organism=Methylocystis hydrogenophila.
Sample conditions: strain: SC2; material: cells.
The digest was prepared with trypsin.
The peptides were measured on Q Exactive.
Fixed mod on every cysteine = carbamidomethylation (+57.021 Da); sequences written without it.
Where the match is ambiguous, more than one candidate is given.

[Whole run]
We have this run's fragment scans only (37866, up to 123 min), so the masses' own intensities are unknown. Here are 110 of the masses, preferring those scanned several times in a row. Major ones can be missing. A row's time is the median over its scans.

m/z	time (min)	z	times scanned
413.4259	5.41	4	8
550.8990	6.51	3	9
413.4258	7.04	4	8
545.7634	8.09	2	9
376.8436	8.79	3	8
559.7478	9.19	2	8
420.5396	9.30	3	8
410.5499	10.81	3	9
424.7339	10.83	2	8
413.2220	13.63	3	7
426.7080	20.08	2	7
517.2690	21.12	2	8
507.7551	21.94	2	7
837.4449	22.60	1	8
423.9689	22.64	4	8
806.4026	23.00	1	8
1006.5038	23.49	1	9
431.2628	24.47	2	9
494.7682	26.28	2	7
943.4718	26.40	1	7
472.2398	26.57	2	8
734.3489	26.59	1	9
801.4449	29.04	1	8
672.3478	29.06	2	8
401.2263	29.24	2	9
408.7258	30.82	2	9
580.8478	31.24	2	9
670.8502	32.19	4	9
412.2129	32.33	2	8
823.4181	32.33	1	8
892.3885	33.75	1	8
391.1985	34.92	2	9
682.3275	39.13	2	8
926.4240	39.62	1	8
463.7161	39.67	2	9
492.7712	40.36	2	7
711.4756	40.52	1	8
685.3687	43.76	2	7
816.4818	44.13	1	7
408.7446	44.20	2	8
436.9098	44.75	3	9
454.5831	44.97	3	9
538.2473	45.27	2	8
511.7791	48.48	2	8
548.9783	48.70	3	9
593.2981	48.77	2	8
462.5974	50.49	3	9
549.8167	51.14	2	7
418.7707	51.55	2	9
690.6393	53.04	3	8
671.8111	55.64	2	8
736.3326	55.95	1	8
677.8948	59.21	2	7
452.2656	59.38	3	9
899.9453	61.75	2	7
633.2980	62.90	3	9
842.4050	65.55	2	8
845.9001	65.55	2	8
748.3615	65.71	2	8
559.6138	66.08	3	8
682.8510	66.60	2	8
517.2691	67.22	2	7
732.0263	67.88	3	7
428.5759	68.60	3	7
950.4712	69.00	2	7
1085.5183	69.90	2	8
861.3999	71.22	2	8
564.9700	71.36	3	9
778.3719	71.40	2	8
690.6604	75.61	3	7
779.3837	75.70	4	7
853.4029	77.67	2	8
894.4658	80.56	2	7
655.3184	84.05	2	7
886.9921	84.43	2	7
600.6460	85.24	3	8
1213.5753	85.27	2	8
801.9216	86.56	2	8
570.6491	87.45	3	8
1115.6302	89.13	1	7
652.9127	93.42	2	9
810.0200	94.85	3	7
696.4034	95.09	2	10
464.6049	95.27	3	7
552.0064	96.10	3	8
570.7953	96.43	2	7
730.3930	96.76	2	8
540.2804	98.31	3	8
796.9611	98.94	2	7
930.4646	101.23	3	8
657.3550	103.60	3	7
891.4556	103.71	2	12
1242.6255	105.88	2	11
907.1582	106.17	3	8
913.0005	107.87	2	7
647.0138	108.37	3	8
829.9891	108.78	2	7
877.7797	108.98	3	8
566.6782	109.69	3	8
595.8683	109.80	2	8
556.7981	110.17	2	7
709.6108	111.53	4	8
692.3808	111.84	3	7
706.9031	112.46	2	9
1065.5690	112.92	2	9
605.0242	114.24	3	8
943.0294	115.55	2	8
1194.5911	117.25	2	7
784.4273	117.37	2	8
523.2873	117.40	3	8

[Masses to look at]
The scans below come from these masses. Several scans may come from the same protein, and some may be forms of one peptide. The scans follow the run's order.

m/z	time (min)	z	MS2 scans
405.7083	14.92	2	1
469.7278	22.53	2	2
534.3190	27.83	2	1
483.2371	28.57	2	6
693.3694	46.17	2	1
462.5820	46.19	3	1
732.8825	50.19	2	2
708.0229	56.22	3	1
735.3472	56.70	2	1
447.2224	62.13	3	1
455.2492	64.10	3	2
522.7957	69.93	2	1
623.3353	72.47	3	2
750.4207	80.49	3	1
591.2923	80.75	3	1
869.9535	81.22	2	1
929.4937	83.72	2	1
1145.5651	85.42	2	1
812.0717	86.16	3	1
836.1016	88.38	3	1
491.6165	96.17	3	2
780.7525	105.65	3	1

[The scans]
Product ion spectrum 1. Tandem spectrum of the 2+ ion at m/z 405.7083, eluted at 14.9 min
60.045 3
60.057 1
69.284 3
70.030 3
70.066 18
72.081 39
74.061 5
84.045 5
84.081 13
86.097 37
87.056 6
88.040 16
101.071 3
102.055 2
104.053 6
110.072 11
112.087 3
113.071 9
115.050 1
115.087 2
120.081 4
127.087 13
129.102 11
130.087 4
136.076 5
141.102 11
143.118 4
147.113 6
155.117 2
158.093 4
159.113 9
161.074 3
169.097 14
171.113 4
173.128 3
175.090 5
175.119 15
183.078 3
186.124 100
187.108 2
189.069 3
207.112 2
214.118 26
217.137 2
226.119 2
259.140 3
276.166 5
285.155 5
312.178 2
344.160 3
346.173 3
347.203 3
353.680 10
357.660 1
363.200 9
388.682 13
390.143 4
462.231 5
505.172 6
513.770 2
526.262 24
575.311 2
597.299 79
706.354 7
Peak assignments: 175.119 [y1 +R], 276.166 [y2 +T], 363.200 [y3 +S], 526.262 [y4 +Y], 597.299 [y5 +A], 214.118 [b2 +NV], 285.155 [b3 +A], 158.093 [y1-NH3], 259.140 [y2-NH3], 346.173 [y3-NH3], 87.056 [a1], 186.124 [a2], 143.118 [int VA-CO], 171.113 [int VA], 60.045 [immonium S], 72.081 [immonium V], 74.061 [immonium T], 112.087 [immonium R-NH3], 136.076 [immonium Y]
Matches: {"NVAYSTR": 0.98}

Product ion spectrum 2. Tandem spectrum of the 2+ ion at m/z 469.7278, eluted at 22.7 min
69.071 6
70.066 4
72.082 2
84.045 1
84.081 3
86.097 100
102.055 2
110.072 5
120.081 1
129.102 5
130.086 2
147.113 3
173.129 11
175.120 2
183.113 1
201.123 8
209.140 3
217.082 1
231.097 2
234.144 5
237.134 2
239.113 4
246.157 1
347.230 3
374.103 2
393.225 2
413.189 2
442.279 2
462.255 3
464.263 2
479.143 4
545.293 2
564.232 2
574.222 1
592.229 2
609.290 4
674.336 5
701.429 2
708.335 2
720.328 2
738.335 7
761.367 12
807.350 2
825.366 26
Peak assignments: 147.113 [y1 +K], 234.144 [y2 +S], 347.230 [y3 +I], 462.255 [y4 +D], 609.290 [y5 +M(+15.99)], 738.335 [y6 +E], 825.366 [y7 +S], 413.189 [y7 2+], 201.123 [b2 +IS], 592.229 [b5 +EM(+15.99)D], 129.102 [y1-H2O], 130.086 [y1-NH3], 545.293 [y5-CH4SO], 674.336 [y6-CH4SO], 720.328 [y6-H2O], 761.367 [y7-CH4SO], 807.350 [y7-H2O], 183.113 [b2-H2O], 574.222 [b5-H2O], 173.129 [a2], 564.232 [a5], 217.082 [int SE], 479.143 [int SEM(+15.99)D], 84.045 [immonium E-H2O], 84.081 [immonium K-NH3], 86.097 [immonium L/I], 102.055 [immonium E]
Matches: {"ISEM(+15.99)DISK": 0.99}

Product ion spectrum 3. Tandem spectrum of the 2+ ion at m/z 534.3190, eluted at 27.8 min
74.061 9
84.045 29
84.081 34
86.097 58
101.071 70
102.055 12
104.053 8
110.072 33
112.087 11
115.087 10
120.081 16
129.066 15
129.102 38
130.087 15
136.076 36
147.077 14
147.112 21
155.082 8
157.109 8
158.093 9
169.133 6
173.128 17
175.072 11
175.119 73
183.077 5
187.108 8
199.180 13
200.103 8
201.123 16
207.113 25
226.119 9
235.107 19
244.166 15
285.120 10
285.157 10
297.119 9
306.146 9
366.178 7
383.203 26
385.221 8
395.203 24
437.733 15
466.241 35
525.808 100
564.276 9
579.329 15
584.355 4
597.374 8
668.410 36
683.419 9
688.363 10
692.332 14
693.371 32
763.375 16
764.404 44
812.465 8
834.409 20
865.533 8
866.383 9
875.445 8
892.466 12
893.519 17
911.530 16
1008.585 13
Peak assignments: 175.119 [y1 +R], 584.355 [y5], 683.419 [y6 +V], 812.465 [y7 +E], 911.530 [y8 +V], 385.221 [b3 +RVE], 597.374 [b5 +VL], 668.410 [b6 +A], 893.519 [b8 +PQ], 157.109 [y1-H2O], 158.093 [y1-NH3], 383.203 [y3-NH3], 525.808 [precursor-NH3 2+], 84.045 [immonium E-H2O], 86.097 [immonium L/I], 101.071 [immonium Q], 102.055 [immonium E], 112.087 [immonium R-NH3]
Matches: {"RVEVLAPQR": 0.99}
Probable second peptide in the scan: AYAAGAPYER, charge 2, m/z 534.76; its peaks: 235.107 [b2], 306.146 [b3], 564.276 [y4], 763.375 [y7], 834.409 [y8]

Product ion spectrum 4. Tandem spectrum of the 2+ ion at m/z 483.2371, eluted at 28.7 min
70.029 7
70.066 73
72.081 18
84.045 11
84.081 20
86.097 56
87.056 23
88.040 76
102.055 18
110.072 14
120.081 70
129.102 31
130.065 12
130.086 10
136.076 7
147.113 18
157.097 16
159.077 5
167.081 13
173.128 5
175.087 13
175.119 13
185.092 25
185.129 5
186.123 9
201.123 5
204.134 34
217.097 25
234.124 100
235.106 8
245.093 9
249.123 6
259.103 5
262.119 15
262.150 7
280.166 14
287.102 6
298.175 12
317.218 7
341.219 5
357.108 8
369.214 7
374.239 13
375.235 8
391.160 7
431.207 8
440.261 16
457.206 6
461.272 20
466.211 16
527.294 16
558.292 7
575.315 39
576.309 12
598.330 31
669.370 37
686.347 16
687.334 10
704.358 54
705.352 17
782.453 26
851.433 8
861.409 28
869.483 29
Peak assignments: 147.113 [y1 +K], 204.134 [y2 +G], 317.218 [y3 +L], 374.239 [y4 +G], 461.272 [y5 +S], 575.315 [y6 +N], 704.358 [y7 +E], 851.433 [y8 +F], 262.119 [b2 +NF], 391.160 [b3 +E], 129.102 [y1-H2O], 130.086 [y1-NH3], 186.123 [y2-H2O], 558.292 [y6-NH3], 686.347 [y7-H2O], 687.334 [y7-NH3], 245.093 [b2-NH3], 87.056 [a1], 234.124 [a2], 259.103 [int NSG], 84.045 [immonium E-H2O], 84.081 [immonium K-NH3], 86.097 [immonium L/I], 102.055 [immonium E], 120.081 [immonium F]
Matches: {"NFENSGLGK": 0.99}

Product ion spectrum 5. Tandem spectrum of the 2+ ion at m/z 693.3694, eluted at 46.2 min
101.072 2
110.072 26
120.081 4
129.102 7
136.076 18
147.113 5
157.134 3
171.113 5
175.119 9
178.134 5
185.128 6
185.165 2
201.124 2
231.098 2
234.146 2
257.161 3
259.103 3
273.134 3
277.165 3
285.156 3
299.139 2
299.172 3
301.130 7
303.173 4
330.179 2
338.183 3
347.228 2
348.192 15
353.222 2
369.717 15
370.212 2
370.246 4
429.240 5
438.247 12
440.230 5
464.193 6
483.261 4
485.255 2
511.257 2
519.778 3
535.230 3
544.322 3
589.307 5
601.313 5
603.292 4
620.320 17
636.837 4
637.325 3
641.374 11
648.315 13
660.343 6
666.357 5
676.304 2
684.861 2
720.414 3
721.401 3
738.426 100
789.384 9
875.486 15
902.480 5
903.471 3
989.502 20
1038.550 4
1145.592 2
Peak assignments: 175.119 [y1 +R], 544.322 [y6], 641.374 [y7 +P], 738.426 [y8 +P], 369.717 [y8 2+], 875.486 [y9 +H], 438.247 [y9 2+], 1038.550 [y10 +Y], 519.778 [y10 2+], 601.313 [y11 2+ +Y], 185.128 [b2 +IA], 348.192 [b3 +Y], 511.257 [b4 +Y], 648.315 [b5 +H], 257.161 [y2-NH3], 721.401 [y8-NH3], 330.179 [b3-H2O], 157.134 [a2], 483.261 [a4], 620.320 [a5], 684.861 [precursor-NH3 2+], 273.134 [int YH-CO], 301.130 [int YH], 464.193 [int YYH], 535.230 [int AYYH], 110.072 [immonium H], 136.076 [immonium Y]
Matches: {"IAYYHPPGGVGVR": 0.99}

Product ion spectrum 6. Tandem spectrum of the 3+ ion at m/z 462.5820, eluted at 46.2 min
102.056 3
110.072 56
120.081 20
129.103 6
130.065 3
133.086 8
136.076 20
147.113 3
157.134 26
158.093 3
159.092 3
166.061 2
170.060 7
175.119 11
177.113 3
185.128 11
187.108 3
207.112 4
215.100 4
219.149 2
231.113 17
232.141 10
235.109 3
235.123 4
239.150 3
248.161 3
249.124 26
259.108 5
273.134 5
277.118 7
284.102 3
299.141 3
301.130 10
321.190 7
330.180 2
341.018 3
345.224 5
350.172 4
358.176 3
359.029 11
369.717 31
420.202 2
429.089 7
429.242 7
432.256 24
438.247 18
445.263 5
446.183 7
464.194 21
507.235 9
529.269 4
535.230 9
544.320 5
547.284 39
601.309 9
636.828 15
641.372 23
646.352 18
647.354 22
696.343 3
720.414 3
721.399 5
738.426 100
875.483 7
The same neutral mass as scan 5, in a different charge state and at about the same time. Recurring here: scan 5's y1, y6, y7, y8, y8 2+, y9, y9 2+ and y11 2+.
Peak assignments: 175.119 [y1 +R], 544.320 [y6], 641.372 [y7 +P], 321.190 [y7 2+], 738.426 [y8 +P], 369.717 [y8 2+], 875.483 [y9 +H], 438.247 [y9 2+], 601.309 [y11 2+ +YY], 636.828 [y12 2+ +A], 185.128 [b2 +IA], 158.093 [y1-NH3], 721.399 [y8-NH3], 330.180 [b3-H2O], 157.134 [a2], 207.112 [int AY-CO], 235.109 [int AY], 273.134 [int YH-CO], 301.130 [int YH], 464.194 [int YYH], 535.230 [int AYYH], 110.072 [immonium H], 136.076 [immonium Y]
Matches: {"IAYYHPPGGVGVR": 0.99}

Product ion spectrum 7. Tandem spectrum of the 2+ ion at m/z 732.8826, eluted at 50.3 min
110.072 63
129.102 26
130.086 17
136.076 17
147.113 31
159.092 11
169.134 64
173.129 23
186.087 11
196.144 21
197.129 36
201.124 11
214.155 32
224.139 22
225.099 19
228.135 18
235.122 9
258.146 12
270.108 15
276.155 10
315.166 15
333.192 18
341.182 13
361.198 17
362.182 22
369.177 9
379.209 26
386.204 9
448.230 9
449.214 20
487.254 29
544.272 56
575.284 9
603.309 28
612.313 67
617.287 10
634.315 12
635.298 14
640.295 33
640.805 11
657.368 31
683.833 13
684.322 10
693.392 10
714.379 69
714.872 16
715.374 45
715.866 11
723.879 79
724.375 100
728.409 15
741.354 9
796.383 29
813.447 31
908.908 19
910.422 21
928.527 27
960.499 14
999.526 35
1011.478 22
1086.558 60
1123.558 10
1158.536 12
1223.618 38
Peak assignments: 147.113 [y1 +K], 276.155 [y2 +E], 487.254 [y4 +PN], 544.272 [y5 +G], 714.379 [y7 +GL], 813.447 [y8 +V], 999.526 [y9 +W], 1086.558 [y10 +S], 1223.618 [y11 +H], 612.313 [y11 2+], 379.209 [b3 +QIH], 129.102 [y1-H2O], 130.086 [y1-NH3], 258.146 [y2-H2O], 603.309 [y11-H2O 2+], 224.139 [b2-H2O], 361.198 [b3-H2O], 362.182 [b3-NH3], 448.230 [b4-H2O], 449.214 [b4-NH3], 634.315 [b5-H2O], 635.298 [b5-NH3], 960.499 [b9-H2O], 214.155 [a2], 723.879 [precursor-H2O 2+], 724.375 [precursor-NH3 2+], 225.099 [int HS], 228.135 [int GLG], 110.072 [immonium H], 159.092 [immonium W]
Matches: {"QIHSWVGLGPNEK": 0.99}

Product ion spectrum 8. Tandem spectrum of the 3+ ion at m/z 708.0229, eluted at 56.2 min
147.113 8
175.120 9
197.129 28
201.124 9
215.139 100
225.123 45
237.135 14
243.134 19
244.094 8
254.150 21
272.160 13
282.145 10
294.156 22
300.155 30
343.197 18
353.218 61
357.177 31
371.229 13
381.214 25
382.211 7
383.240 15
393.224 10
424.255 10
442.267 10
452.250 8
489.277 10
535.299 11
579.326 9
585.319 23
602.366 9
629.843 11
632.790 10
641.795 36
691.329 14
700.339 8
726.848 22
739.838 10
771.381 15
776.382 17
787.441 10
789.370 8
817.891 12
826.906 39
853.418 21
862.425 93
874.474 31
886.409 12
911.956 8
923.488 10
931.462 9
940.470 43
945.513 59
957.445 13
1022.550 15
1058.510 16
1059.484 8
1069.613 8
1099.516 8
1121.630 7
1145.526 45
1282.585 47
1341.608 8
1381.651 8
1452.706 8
Peak assignments: 147.113 [y1 +K], 383.240 [y3 +HV], 585.319 [y5 +AM], 700.339 [y6 +D], 771.381 [y7 +A], 886.409 [y8 +D], 957.445 [y9 +A], 1145.526 [y11 +ST], 1282.585 [y12 +H], 641.795 [y12 2+], 1381.651 [y13 +V], 691.329 [y13 2+], 726.848 [y14 2+ +A], 776.382 [y15 2+ +V], 826.906 [y16 2+ +T], 862.425 [y17 2+ +A], 911.956 [y18 2+ +V], 940.470 [y19 2+ +G], 243.134 [b2 +EL], 300.155 [b3 +G], 489.277 [b10 2+], 632.790 [y12-H2O 2+], 853.418 [y17-H2O 2+], 931.462 [y19-H2O 2+], 225.123 [b2-H2O], 282.145 [b3-H2O], 381.214 [b4-H2O], 452.250 [b5-H2O], 215.139 [a2], 272.160 [a3], 201.124 [int TV], 237.135 [int VH], 343.197 [int ATVA], 371.229 [int VATV]
Matches: {"ELGVATVAVHSTADADAMHVK": 0.99}

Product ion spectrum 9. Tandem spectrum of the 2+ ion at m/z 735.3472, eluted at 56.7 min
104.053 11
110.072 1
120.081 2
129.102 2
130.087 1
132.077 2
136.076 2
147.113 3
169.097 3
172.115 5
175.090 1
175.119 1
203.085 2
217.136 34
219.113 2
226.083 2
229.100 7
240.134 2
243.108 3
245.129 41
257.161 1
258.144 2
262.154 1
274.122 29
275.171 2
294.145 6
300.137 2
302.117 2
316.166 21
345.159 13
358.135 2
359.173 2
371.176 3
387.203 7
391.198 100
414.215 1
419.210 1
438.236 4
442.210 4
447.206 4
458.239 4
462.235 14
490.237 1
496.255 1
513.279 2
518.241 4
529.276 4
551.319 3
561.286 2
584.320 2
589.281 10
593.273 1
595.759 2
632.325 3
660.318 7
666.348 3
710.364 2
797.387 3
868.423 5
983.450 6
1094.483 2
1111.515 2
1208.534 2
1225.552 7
Peak assignments: 147.113 [y1 +K], 275.171 [y2 +Q], 438.236 [y3 +Y], 551.319 [y4 +L], 666.348 [y5 +D], 797.387 [y6 +M], 868.423 [y7 +A], 983.450 [y8 +D], 1111.515 [y9 +Q], 1225.552 [y10 +N], 245.129 [b2 +MI], 359.173 [b3 +N], 129.102 [y1-H2O], 130.087 [y1-NH3], 257.161 [y2-H2O], 258.144 [y2-NH3], 1094.483 [y9-NH3], 1208.534 [y10-NH3], 217.136 [a2], 358.135 [int NQD], 104.053 [immonium M], 136.076 [immonium Y]
Matches: {"MINQDAMDLYQK": 0.90}

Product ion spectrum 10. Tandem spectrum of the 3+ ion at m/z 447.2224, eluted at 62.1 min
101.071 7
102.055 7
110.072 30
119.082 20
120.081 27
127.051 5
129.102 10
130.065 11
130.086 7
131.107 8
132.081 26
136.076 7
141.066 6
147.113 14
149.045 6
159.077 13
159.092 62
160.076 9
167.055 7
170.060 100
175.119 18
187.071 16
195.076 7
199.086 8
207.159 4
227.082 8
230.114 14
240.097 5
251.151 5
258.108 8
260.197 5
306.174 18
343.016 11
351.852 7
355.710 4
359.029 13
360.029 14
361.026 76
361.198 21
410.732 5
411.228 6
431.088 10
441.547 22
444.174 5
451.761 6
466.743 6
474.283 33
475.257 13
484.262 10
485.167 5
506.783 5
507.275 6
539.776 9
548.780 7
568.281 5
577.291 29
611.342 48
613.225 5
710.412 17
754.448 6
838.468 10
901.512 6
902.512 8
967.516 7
Peak assignments: 175.119 [y1 +R], 361.198 [y2 +W], 474.283 [y3 +L], 611.342 [y4 +H], 306.174 [y4 2+], 710.412 [y5 +V], 355.710 [y5 2+], 838.468 [y6 +Q], 967.516 [y7 +E], 484.262 [y7 2+], 548.780 [y8 2+ +E], 577.291 [y9 2+ +G], 411.228 [y6-NH3 2+], 475.257 [y7-H2O 2+], 539.776 [y8-H2O 2+], 568.281 [y9-H2O 2+], 613.225 [b5-NH3], 441.547 [precursor-NH3 3+], 159.077 [int GE-CO], 187.071 [int GE], 230.114 [int EQ-CO], 240.097 [int EQ-H2O], 251.151 [int HL], 258.108 [int EQ], 444.174 [int GEEQ], 101.071 [immonium Q], 102.055 [immonium E], 110.072 [immonium H], 159.092 [immonium W]
Matches: {"WGEEQVHLWR": 0.99}

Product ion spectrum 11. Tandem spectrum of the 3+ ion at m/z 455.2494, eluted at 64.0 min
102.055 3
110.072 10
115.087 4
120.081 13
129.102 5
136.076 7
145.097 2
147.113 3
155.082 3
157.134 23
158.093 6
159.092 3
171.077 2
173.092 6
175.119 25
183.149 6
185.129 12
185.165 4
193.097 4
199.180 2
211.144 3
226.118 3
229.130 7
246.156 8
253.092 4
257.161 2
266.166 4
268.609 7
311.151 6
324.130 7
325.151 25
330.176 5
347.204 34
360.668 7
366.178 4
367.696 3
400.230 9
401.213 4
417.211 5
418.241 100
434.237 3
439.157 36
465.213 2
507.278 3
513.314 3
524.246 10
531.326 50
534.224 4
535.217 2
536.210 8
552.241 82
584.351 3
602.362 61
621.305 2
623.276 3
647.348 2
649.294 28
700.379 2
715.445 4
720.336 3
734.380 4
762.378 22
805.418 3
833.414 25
Peak assignments: 175.119 [y1 +R], 246.156 [y2 +A], 347.204 [y3 +T], 418.241 [y4 +A], 531.326 [y5 +I], 266.166 [y5 2+], 602.362 [y6 +A], 715.445 [y7 +I], 324.130 [b3 +DAH], 439.157 [b4 +D], 552.241 [b5 +L], 649.294 [b6 +P], 325.151 [b6 2+], 762.378 [b7 +I], 833.414 [b8 +A], 417.211 [b8 2+], 158.093 [y1-NH3], 229.130 [y2-NH3], 330.176 [y3-NH3], 400.230 [y4-H2O], 401.213 [y4-NH3], 513.314 [y5-H2O], 257.161 [y5-H2O 2+], 584.351 [y6-H2O], 524.246 [a5], 734.380 [a7], 805.418 [a8], 145.097 [int AT-CO], 155.082 [int AT-H2O], 157.134 [int IA-CO], 173.092 [int AT], 183.149 [int LP-CO], 185.129 [int IA], 211.144 [int LP], 253.092 [int HD], 366.178 [int HDL], 110.072 [immonium H]
Matches: {"DAHDLPIAIATAR": 0.99}

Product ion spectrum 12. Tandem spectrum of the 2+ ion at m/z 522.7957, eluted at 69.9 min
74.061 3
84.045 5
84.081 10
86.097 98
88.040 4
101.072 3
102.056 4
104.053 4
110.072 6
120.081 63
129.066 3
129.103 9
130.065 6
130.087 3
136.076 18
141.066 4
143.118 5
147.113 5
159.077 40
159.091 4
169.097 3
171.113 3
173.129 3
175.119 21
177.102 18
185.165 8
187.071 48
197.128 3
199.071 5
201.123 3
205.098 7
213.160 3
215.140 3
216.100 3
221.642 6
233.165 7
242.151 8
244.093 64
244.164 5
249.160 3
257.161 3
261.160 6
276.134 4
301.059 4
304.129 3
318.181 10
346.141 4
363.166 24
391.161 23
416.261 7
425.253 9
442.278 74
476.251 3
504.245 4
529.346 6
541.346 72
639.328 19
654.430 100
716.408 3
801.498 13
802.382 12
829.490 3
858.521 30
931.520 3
Peak assignments: 175.119 [y1 +R], 442.278 [y4 +PAV], 541.346 [y5 +V], 654.430 [y6 +I], 801.498 [y7 +F], 858.521 [y8 +G], 187.071 [b2 +DA], 244.093 [b3 +G], 391.161 [b4 +F], 504.245 [b5 +I], 257.161 [y2-NH3], 425.253 [y4-NH3], 88.040 [a1], 159.077 [a2], 216.100 [a3], 363.166 [a4], 476.251 [a5], 101.072 [int AG-CO], 129.066 [int AG], 143.118 [int AV-CO], 169.097 [int PA], 171.113 [int AV], 177.102 [int GF-CO], 185.165 [int IV-CO], 197.128 [int VP], 205.098 [int GF], 213.160 [int IV], 233.165 [int FI-CO], 261.160 [int FI], 276.134 [int AGF], 318.181 [int GFI], 86.097 [immonium L/I], 120.081 [immonium F]
Matches: {"DAGFIVPAVR": 0.99}

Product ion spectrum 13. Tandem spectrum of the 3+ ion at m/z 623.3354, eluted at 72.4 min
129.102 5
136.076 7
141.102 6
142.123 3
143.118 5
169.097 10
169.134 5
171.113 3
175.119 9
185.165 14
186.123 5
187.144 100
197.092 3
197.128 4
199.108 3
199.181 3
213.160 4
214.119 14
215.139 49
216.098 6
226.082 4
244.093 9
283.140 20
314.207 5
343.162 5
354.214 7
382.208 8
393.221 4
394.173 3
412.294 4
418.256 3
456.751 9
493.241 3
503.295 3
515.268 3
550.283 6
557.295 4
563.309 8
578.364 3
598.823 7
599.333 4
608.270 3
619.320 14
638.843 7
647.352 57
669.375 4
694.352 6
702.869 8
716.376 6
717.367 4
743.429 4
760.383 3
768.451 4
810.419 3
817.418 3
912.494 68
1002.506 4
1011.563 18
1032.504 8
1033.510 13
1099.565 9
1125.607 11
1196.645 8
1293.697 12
Peak assignments: 175.119 [y1 +R], 393.221 [y3 +FA], 619.320 [y5 +PE], 716.376 [y6 +P], 817.418 [y7 +T], 215.139 [b2 +TL], 314.207 [b3 +V], 557.295 [b5 +NE], 912.494 [y8-H2O], 456.751 [y8-H2O 2+], 1011.563 [y9-H2O], 1125.607 [y10-H2O], 563.309 [y10-H2O 2+], 1196.645 [y11-H2O], 598.823 [y11-H2O 2+], 1293.697 [y12-H2O], 647.352 [y12-H2O 2+], 197.128 [b2-H2O], 187.144 [a2], 141.102 [int PA-CO], 169.097 [int PA], 171.113 [int TP-CO], 185.165 [int LV-CO], 186.123 [int VN-CO], 199.108 [int TP], 213.160 [int LV], 214.119 [int VN], 216.098 [int NE-CO], 226.082 [int NE-H2O], 244.093 [int NE], 283.140 [int PAN], 343.162 [int VNE], 382.208 [int PANV]
Matches: {"TLVNEPANVLTPPEFAR": 0.75}

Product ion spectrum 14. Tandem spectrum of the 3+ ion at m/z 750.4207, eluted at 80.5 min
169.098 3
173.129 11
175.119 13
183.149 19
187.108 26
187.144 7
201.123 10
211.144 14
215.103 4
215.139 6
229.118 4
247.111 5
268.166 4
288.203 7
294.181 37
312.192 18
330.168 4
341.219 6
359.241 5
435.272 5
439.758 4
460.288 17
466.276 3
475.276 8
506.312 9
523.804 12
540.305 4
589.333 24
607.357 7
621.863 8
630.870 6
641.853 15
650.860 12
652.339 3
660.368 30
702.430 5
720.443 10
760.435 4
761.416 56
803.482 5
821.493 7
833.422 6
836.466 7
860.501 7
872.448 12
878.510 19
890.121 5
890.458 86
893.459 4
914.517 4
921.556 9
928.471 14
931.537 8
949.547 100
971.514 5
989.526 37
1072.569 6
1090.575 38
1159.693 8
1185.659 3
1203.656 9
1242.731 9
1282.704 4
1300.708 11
Peak assignments: 175.119 [y1 +R], 288.203 [y2 +I], 359.241 [y3 +A], 460.288 [y4 +T], 589.333 [y5 +E], 660.368 [y6 +A], 761.416 [y7 +T], 890.458 [y8 +E], 989.526 [y9 +V], 1090.575 [y10 +T], 1203.656 [y11 +L], 1300.708 [y12 +P], 650.860 [y12 2+], 435.272 [b4], 506.312 [b5 +A], 607.357 [b6 +T], 720.443 [b7 +L], 821.493 [b8 +T], 878.510 [b9 +G], 439.758 [b9 2+], 949.547 [b10 +A], 475.276 [b10 2+], 523.804 [b11 2+ +P], 1159.693 [b12 +L], 630.870 [b13 2+ +T], 872.448 [y8-H2O], 971.514 [y9-H2O], 1072.569 [y10-H2O], 1185.659 [y11-H2O], 1282.704 [y12-H2O], 641.853 [y12-H2O 2+], 702.430 [b7-H2O], 803.482 [b8-H2O], 860.501 [b9-H2O], 931.537 [b10-H2O], 466.276 [b10-H2O 2+], 1242.731 [b13-H2O], 621.863 [b13-H2O 2+], 921.556 [a10], 169.098 [int AP], 173.129 [int TV-CO], 183.149 [int PL-CO], 187.144 [int TL-CO], 201.123 [int TV], 211.144 [int PL], 215.139 [int TL], 229.118 [int VE], 294.181 [int PLT-H2O], 312.192 [int PLT], 330.168 [int TVE], 540.305 [int PLTVE]
Matches: {"LLAHATLTGAPLTVETAETAIR": 0.99}

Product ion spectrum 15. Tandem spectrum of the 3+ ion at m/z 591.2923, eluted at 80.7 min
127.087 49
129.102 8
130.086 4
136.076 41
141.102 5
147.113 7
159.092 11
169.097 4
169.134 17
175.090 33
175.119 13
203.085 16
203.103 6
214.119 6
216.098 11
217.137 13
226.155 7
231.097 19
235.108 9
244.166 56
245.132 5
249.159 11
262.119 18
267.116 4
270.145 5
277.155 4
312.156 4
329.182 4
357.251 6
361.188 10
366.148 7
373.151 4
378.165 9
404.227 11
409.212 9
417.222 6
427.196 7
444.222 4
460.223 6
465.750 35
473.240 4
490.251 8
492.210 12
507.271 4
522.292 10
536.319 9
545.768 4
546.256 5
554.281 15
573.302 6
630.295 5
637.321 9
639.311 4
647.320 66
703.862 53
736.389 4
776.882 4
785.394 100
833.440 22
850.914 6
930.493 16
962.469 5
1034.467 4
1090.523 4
Peak assignments: 175.119 [y1 +R], 536.319 [y4 +TLF], 404.227 [y6 2+ +RD], 490.251 [y8 2+ +GD], 554.281 [y9 2+ +Q], 647.320 [y10 2+ +W], 703.862 [y11 2+ +L], 785.394 [y12 2+ +Y], 850.914 [y13 2+ +M], 203.085 [b2 +AM], 366.148 [b3 +Y], 962.469 [y8-NH3], 1090.523 [y9-NH3], 545.768 [y9-NH3 2+], 776.882 [y12-NH3 2+], 175.090 [a2], 249.159 [int YL-CO], 277.155 [int YL], 136.076 [immonium Y], 159.092 [immonium W]
Matches: {"AMYLWQGDRDTLFR": 0.99}

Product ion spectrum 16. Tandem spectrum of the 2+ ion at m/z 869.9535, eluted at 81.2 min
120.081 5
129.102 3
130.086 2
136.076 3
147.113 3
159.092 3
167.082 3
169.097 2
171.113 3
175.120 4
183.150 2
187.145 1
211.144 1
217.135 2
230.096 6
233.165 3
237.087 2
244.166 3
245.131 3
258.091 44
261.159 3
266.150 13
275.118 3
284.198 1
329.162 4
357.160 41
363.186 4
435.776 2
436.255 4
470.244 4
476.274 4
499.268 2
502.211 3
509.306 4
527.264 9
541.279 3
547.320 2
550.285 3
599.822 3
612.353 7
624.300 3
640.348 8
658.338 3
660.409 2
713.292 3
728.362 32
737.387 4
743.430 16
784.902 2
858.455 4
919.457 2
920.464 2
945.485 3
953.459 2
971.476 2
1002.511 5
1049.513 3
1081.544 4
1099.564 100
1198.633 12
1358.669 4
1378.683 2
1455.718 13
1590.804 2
Peak assignments: 147.113 [y1 +K], 363.186 [y3 +SE], 476.274 [y4 +L], 743.430 [y7 +GPI], 858.455 [y8 +D], 945.485 [y9 +S], 1002.511 [y10 +G], 1099.564 [y11 +P], 550.285 [y11 2+], 1198.633 [y12 +V], 599.822 [y12 2+], 1358.669 [y13 +C], 1455.718 [y14 +P], 728.362 [y14 2+], 784.902 [y15 2+ +I], 171.113 [b2 +LG], 284.198 [b3 +I], 541.279 [b5 +PC], 640.348 [b6 +V], 129.102 [y1-H2O], 130.086 [y1-NH3], 1081.544 [y11-H2O], 612.353 [a6], 183.150 [int IP-CO], 211.144 [int IP], 230.096 [int PC-CO], 258.091 [int PC], 357.160 [int PCV], 470.244 [int IPCV]
Matches: {"LGIPCVPGSDGPILSEK": 0.99}

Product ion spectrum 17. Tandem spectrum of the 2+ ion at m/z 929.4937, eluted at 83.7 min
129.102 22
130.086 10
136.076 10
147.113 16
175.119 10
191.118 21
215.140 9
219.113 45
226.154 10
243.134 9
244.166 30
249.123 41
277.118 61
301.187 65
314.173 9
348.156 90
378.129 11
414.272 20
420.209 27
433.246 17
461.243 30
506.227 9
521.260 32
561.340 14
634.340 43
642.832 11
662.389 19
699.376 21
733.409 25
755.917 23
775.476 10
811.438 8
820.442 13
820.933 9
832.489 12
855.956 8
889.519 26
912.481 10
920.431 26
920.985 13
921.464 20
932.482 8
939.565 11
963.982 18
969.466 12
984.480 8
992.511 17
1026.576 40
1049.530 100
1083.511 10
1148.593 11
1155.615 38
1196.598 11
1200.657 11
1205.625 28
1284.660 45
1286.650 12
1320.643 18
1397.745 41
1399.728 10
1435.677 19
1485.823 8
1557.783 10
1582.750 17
Peak assignments: 147.113 [y1 +K], 244.166 [y2 +P], 301.187 [y3 +G], 414.272 [y4 +I], 561.340 [y5 +F], 662.389 [y6 +T], 775.476 [y7 +I], 889.519 [y8 +N], 1026.576 [y9 +H], 1155.615 [y10 +E], 1284.660 [y11 +E], 642.832 [y11 2+], 1397.745 [y12 +L], 699.376 [y12 2+], 755.917 [y13 2+ +I], 820.442 [y14 2+ +E], 855.956 [y15 2+ +A], 219.113 [b2 +FA], 348.156 [b3 +E], 461.243 [b4 +I], 969.466 [b8], 1083.511 [b9 +N], 1196.598 [b10 +I], 1557.783 [b13 +TFI], 129.102 [y1-H2O], 130.086 [y1-NH3], 226.154 [y2-H2O], 811.438 [y14-H2O 2+], 191.118 [a2], 433.246 [a4], 920.985 [precursor-NH3 2+], 215.140 [int IT], 243.134 [int EI], 249.123 [int TF], 314.173 [int AEI]
Matches: {"FAEILEEHNITFIGPK": 0.99}

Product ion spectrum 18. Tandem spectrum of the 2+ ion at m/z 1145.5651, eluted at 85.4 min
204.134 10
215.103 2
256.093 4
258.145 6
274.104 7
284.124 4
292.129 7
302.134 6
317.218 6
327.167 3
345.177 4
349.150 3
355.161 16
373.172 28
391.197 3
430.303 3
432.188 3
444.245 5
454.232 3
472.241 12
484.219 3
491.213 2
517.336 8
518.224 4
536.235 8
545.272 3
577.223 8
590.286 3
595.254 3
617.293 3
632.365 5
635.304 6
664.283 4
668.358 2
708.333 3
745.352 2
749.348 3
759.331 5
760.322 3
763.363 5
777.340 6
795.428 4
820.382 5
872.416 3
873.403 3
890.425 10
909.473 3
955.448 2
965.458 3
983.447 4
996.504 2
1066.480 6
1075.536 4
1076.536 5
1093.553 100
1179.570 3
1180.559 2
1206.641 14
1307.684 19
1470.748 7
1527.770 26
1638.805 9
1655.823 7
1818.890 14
Peak assignments: 204.134 [y2 +GK], 317.218 [y3 +I], 430.303 [y4 +L], 517.336 [y5 +S], 632.365 [y6 +D], 795.428 [y7 +Y], 909.473 [y8 +N], 996.504 [y9 +S], 1093.553 [y10 +P], 1206.641 [y11 +I], 1307.684 [y12 +T], 1470.748 [y13 +Y], 1527.770 [y14 +G], 1655.823 [y15 +Q], 1818.890 [y16 +Y], 215.103 [b2 +VD], 302.134 [b3 +S], 373.172 [b4 +A], 472.241 [b5 +V], 635.304 [b6 +Y], 763.363 [b7 +Q], 820.382 [b8 +G], 983.447 [b9 +Y], 1075.536 [y10-H2O], 1076.536 [y10-NH3], 1638.805 [y15-NH3], 284.124 [b3-H2O], 355.161 [b4-H2O], 454.232 [b5-H2O], 617.293 [b6-H2O], 745.352 [b7-H2O], 1066.480 [b10-H2O], 1179.570 [b11-H2O], 1180.559 [b11-NH3], 345.177 [a4], 444.245 [a5], 955.448 [a9], 256.093 [int DSA-H2O], 258.145 [int SAV], 274.104 [int DSA], 292.129 [int YQ], 349.150 [int YQG], 391.197 [int VYQ], 577.223 [int PSNYD]
Matches: {"VDSAVYQGYTIPSNYDSLIGK": 0.99}

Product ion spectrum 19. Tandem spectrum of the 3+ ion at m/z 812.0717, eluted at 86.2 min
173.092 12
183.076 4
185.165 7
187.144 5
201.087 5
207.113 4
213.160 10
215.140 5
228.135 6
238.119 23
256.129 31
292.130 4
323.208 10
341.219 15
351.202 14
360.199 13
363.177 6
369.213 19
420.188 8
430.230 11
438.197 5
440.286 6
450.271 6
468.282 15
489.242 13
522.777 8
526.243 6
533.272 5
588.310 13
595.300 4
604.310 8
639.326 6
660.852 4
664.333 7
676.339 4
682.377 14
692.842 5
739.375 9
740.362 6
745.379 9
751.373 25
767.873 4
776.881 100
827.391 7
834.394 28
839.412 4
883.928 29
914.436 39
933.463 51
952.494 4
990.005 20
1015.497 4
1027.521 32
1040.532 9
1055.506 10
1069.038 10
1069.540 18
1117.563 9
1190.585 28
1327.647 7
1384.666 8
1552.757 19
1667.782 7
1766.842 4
Peak assignments: 360.199 [y4], 489.242 [y5 +E], 588.310 [y6 +V], 751.373 [y7 +Y], 914.436 [y8 +Y], 1027.521 [y9 +L], 1190.585 [y10 +Y], 1327.647 [y11 +H], 1384.666 [y12 +G], 692.842 [y12 2+], 1552.757 [y14 +PA], 776.881 [y14 2+], 1667.782 [y15 +D], 834.394 [y15 2+], 1766.842 [y16 +V], 883.928 [y16 2+], 933.463 [y17 2+ +V], 990.005 [y18 2+ +I], 1040.532 [y19 2+ +T], 1069.038 [y20 2+ +G], 1117.563 [y21 2+ +P], 745.379 [y21 3+], 201.087 [b2 +EA], 767.873 [y14-H2O 2+], 183.076 [b2-H2O], 438.197 [b5-H2O], 173.092 [a2], 185.165 [int IV-CO], 187.144 [int TI-CO], 213.160 [int IV], 215.140 [int TI], 238.119 [int PGT-H2O], 256.129 [int PGT], 363.177 [int PAGH], 369.213 [int PGTI], 468.282 [int PGTIV], 526.243 [int PAGHY], 639.326 [int PAGHYL], 1069.540 [y20 2+ 13C]
Matches: {"EAPGTIVVDPAGHYLYYVEAGGR": 0.99}

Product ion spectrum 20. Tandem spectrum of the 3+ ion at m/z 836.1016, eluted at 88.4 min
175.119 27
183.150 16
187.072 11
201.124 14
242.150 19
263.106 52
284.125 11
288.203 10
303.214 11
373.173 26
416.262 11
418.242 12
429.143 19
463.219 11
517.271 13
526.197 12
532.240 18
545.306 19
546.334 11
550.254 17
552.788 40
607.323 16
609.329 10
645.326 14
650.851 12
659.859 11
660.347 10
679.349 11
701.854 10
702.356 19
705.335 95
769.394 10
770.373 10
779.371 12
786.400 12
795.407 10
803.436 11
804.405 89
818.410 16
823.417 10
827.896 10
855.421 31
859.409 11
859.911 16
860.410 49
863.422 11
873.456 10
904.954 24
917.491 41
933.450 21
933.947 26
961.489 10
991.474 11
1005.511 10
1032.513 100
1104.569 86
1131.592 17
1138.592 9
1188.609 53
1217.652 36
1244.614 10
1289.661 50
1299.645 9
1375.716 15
Peak assignments: 175.119 [y1 +R], 288.203 [y2 +I], 416.262 [y3 +Q], 545.306 [y4 +E], 705.335 [y5 +C], 804.405 [y6 +V], 917.491 [y7 +L], 1032.513 [y8 +D], 1131.592 [y9 +V], 1188.609 [y10 +G], 1289.661 [y11 +T], 645.326 [y11 2+], 242.150 [b2 +IQ], 607.323 [b5 +VEH], 803.436 [b7 +PV], 517.271 [b9 2+ +TE], 1104.569 [b10 +A], 552.788 [b10 2+], 1217.652 [b11 +I], 609.329 [b11 2+], 659.859 [b12 2+ +T], 1375.716 [b13 +G], 795.407 [b15 2+ +VD], 650.851 [b12-H2O 2+], 679.349 [b13-H2O 2+], 201.124 [int VT], 373.173 [int TGVD]
Matches: {"IQVEHPVTEAITGVDLVCEQIR": 0.99}

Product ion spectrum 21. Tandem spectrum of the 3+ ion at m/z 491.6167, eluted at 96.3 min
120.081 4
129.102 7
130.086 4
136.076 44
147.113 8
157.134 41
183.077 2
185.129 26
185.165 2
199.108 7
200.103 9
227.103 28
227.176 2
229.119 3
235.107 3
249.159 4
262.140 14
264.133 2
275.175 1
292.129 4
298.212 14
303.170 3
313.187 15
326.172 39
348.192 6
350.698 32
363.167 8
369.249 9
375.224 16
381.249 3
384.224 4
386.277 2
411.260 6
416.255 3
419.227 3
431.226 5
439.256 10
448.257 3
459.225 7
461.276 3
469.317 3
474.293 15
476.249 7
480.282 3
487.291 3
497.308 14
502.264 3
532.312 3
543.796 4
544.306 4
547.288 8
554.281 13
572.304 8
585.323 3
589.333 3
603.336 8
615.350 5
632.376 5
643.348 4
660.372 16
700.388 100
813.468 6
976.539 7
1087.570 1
Peak assignments: 147.113 [y1 +K], 262.140 [y2 +D], 375.224 [y3 +I], 474.293 [y4 +V], 603.336 [y5 +E], 700.388 [y6 +P], 350.698 [y6 2+], 813.468 [y7 +L], 976.539 [y8 +Y], 185.129 [b2 +AL], 298.212 [b3 +L], 369.249 [b4 +A], 497.308 [b5 +Q], 660.372 [b6 +Y], 129.102 [y1-H2O], 130.086 [y1-NH3], 585.323 [y5-H2O], 1087.570 [y9-NH3], 543.796 [y9-H2O 2+], 480.282 [b5-NH3], 643.348 [b6-NH3], 157.134 [a2], 469.317 [a5], 632.376 [a6], 199.108 [int PE-CO], 200.103 [int AQ], 227.103 [int PE], 227.176 [int LL], 229.119 [int EV], 264.133 [int QY-CO], 292.129 [int QY], 313.187 [int LAQ], 326.172 [int PEV], 363.167 [int AQY], 439.256 [int LPEV], 476.249 [int LAQY], 502.264 [int QYLP], 554.281 [int PEVID], 136.076 [immonium Y]
Matches: {"ALLAQYLPEVIDK": 0.99}

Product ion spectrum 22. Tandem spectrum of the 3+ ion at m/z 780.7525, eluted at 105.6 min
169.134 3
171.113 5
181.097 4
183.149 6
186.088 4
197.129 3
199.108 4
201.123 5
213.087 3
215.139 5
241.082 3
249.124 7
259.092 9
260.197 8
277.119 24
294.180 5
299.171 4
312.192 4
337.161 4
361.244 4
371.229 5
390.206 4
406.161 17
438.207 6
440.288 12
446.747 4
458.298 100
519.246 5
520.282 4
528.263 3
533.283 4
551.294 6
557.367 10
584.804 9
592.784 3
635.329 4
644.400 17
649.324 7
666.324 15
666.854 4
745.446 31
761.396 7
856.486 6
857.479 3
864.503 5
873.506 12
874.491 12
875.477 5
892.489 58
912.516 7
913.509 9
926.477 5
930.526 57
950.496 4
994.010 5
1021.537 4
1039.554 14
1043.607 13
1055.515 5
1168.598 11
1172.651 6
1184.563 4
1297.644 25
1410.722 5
Peak assignments: 260.197 [y2 +IK], 361.244 [y3 +T], 458.298 [y4 +P], 557.367 [y5 +V], 644.400 [y6 +S], 745.446 [y7 +T], 873.506 [y8 +Q], 930.526 [y9 +G], 1043.607 [y10 +L], 1172.651 [y11 +E], 337.161 [b3 +AQH], 438.207 [b4 +T], 551.294 [b5 +I], 666.324 [b6 +D], 390.206 [b7 2+ +L], 892.489 [b8 +I], 446.747 [b8 2+], 1039.554 [b9 +F], 520.282 [b9 2+], 1168.598 [b10 +E], 584.804 [b10 2+], 1297.644 [b11 +E], 649.324 [b11 2+], 1410.722 [b12 +L], 440.288 [y4-H2O], 856.486 [y8-NH3], 912.516 [y9-H2O], 913.509 [y9-NH3], 533.283 [b5-H2O], 761.396 [b7-H2O], 1021.537 [b9-H2O], 169.134 [int VP-CO], 171.113 [int LG], 181.097 [int PT-H2O], 186.088 [int GQ], 197.129 [int VP], 199.108 [int PT], 215.139 [int TI], 241.082 [int EE-H2O], 249.124 [int FE-CO], 259.092 [int EE], 277.119 [int FE], 294.180 [int PTI-H2O], 299.171 [int LGQ], 312.192 [int PTI], 406.161 [int FEE], 519.246 [int IFEE]
Matches: {"AQHTIDLIFEELGQTSVPTIK": 0.99}

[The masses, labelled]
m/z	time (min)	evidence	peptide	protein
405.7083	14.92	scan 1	NVAYSTR	L,D-transpeptidase (A0ABX6EGU8)
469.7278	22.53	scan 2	ISEM(+15.99)DISK	DUF937 domain-containing protein (A0A3G8M9T5)
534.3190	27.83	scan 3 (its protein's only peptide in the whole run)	RVEVLAPQR	uvrC (rests on one peptide)
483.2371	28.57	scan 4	NFENSGLGK	DUF937 domain-containing protein (A0A3G8M9T5)
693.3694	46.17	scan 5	IAYYHPPGGVGVR	accC
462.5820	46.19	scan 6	IAYYHPPGGVGVR	accC
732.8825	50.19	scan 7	QIHSWVGLGPNEK	DUF937 domain-containing protein (A0A3G8M9T5)
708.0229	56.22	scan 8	ELGVATVAVHSTADADAMHVK	accC
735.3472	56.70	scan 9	MINQDAMDLYQK	L,D-transpeptidase (A0ABX6EGU8)
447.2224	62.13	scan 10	WGEEQVHLWR	gpmA
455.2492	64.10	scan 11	DAHDLPIAIATAR	accC
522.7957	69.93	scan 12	DAGFIVPAVR	L,D-transpeptidase (A0ABX6EGU8)
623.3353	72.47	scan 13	TLVNEPANVLTPPEFAR (uncertain)	pepA, if the peptide is right
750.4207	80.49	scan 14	LLAHATLTGAPLTVETAETAIR	dnaA
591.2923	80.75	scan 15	AMYLWQGDRDTLFR	L,D-transpeptidase (A0ABX6EGU8)
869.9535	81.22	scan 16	LGIPCVPGSDGPILSEK	accC
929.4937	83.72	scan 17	FAEILEEHNITFIGPK	accC
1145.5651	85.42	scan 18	VDSAVYQGYTIPSNYDSLIGK	accC
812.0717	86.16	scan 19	EAPGTIVVDPAGHYLYYVEAGGR	L,D-transpeptidase (A0ABX6EGU8)
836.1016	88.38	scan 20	IQVEHPVTEAITGVDLVCEQIR	accC
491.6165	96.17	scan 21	ALLAQYLPEVIDK	DUF937 domain-containing protein (A0A3G8M9T5)
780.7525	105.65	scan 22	AQHTIDLIFEELGQTSVPTIK	gpmA

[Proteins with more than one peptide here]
- Scans 1, 9, 12, 15 and 19: 5 peptides of L,D-transpeptidase (F7D13_08155, A0ABX6EGU8, Methylocystis rosea). These scans cover residues 69-78, 90-119, 187-200 and 221-232 of its 249 residues.
- Scans 2, 4, 7 and 21: 4 peptides of DUF937 domain-containing protein (EHO51_15195, A0A3G8M9T5, Methylocystis rosea). These scans cover residues 36-65 and 88-100 of its 114 residues.
- Scans 5, 6, 8, 11, 16, 17, 18 and 20: 7 peptides of Biotin carboxylase (accC, A0A3G8M4Q0, Methylocystis rosea). These scans cover residues 23-43, 91-106, 126-142, 173-185, 292-313 and 353-386 of its 452 residues.
- Scans 10 and 22: 2 peptides of 2,3-bisphosphoglycerate-dependent phosphoglycerate mutase (gpmA, A0ABX6EDL8, Methylocystis rosea). These scans cover residues 64-84 and 108-117 of its 207 residues.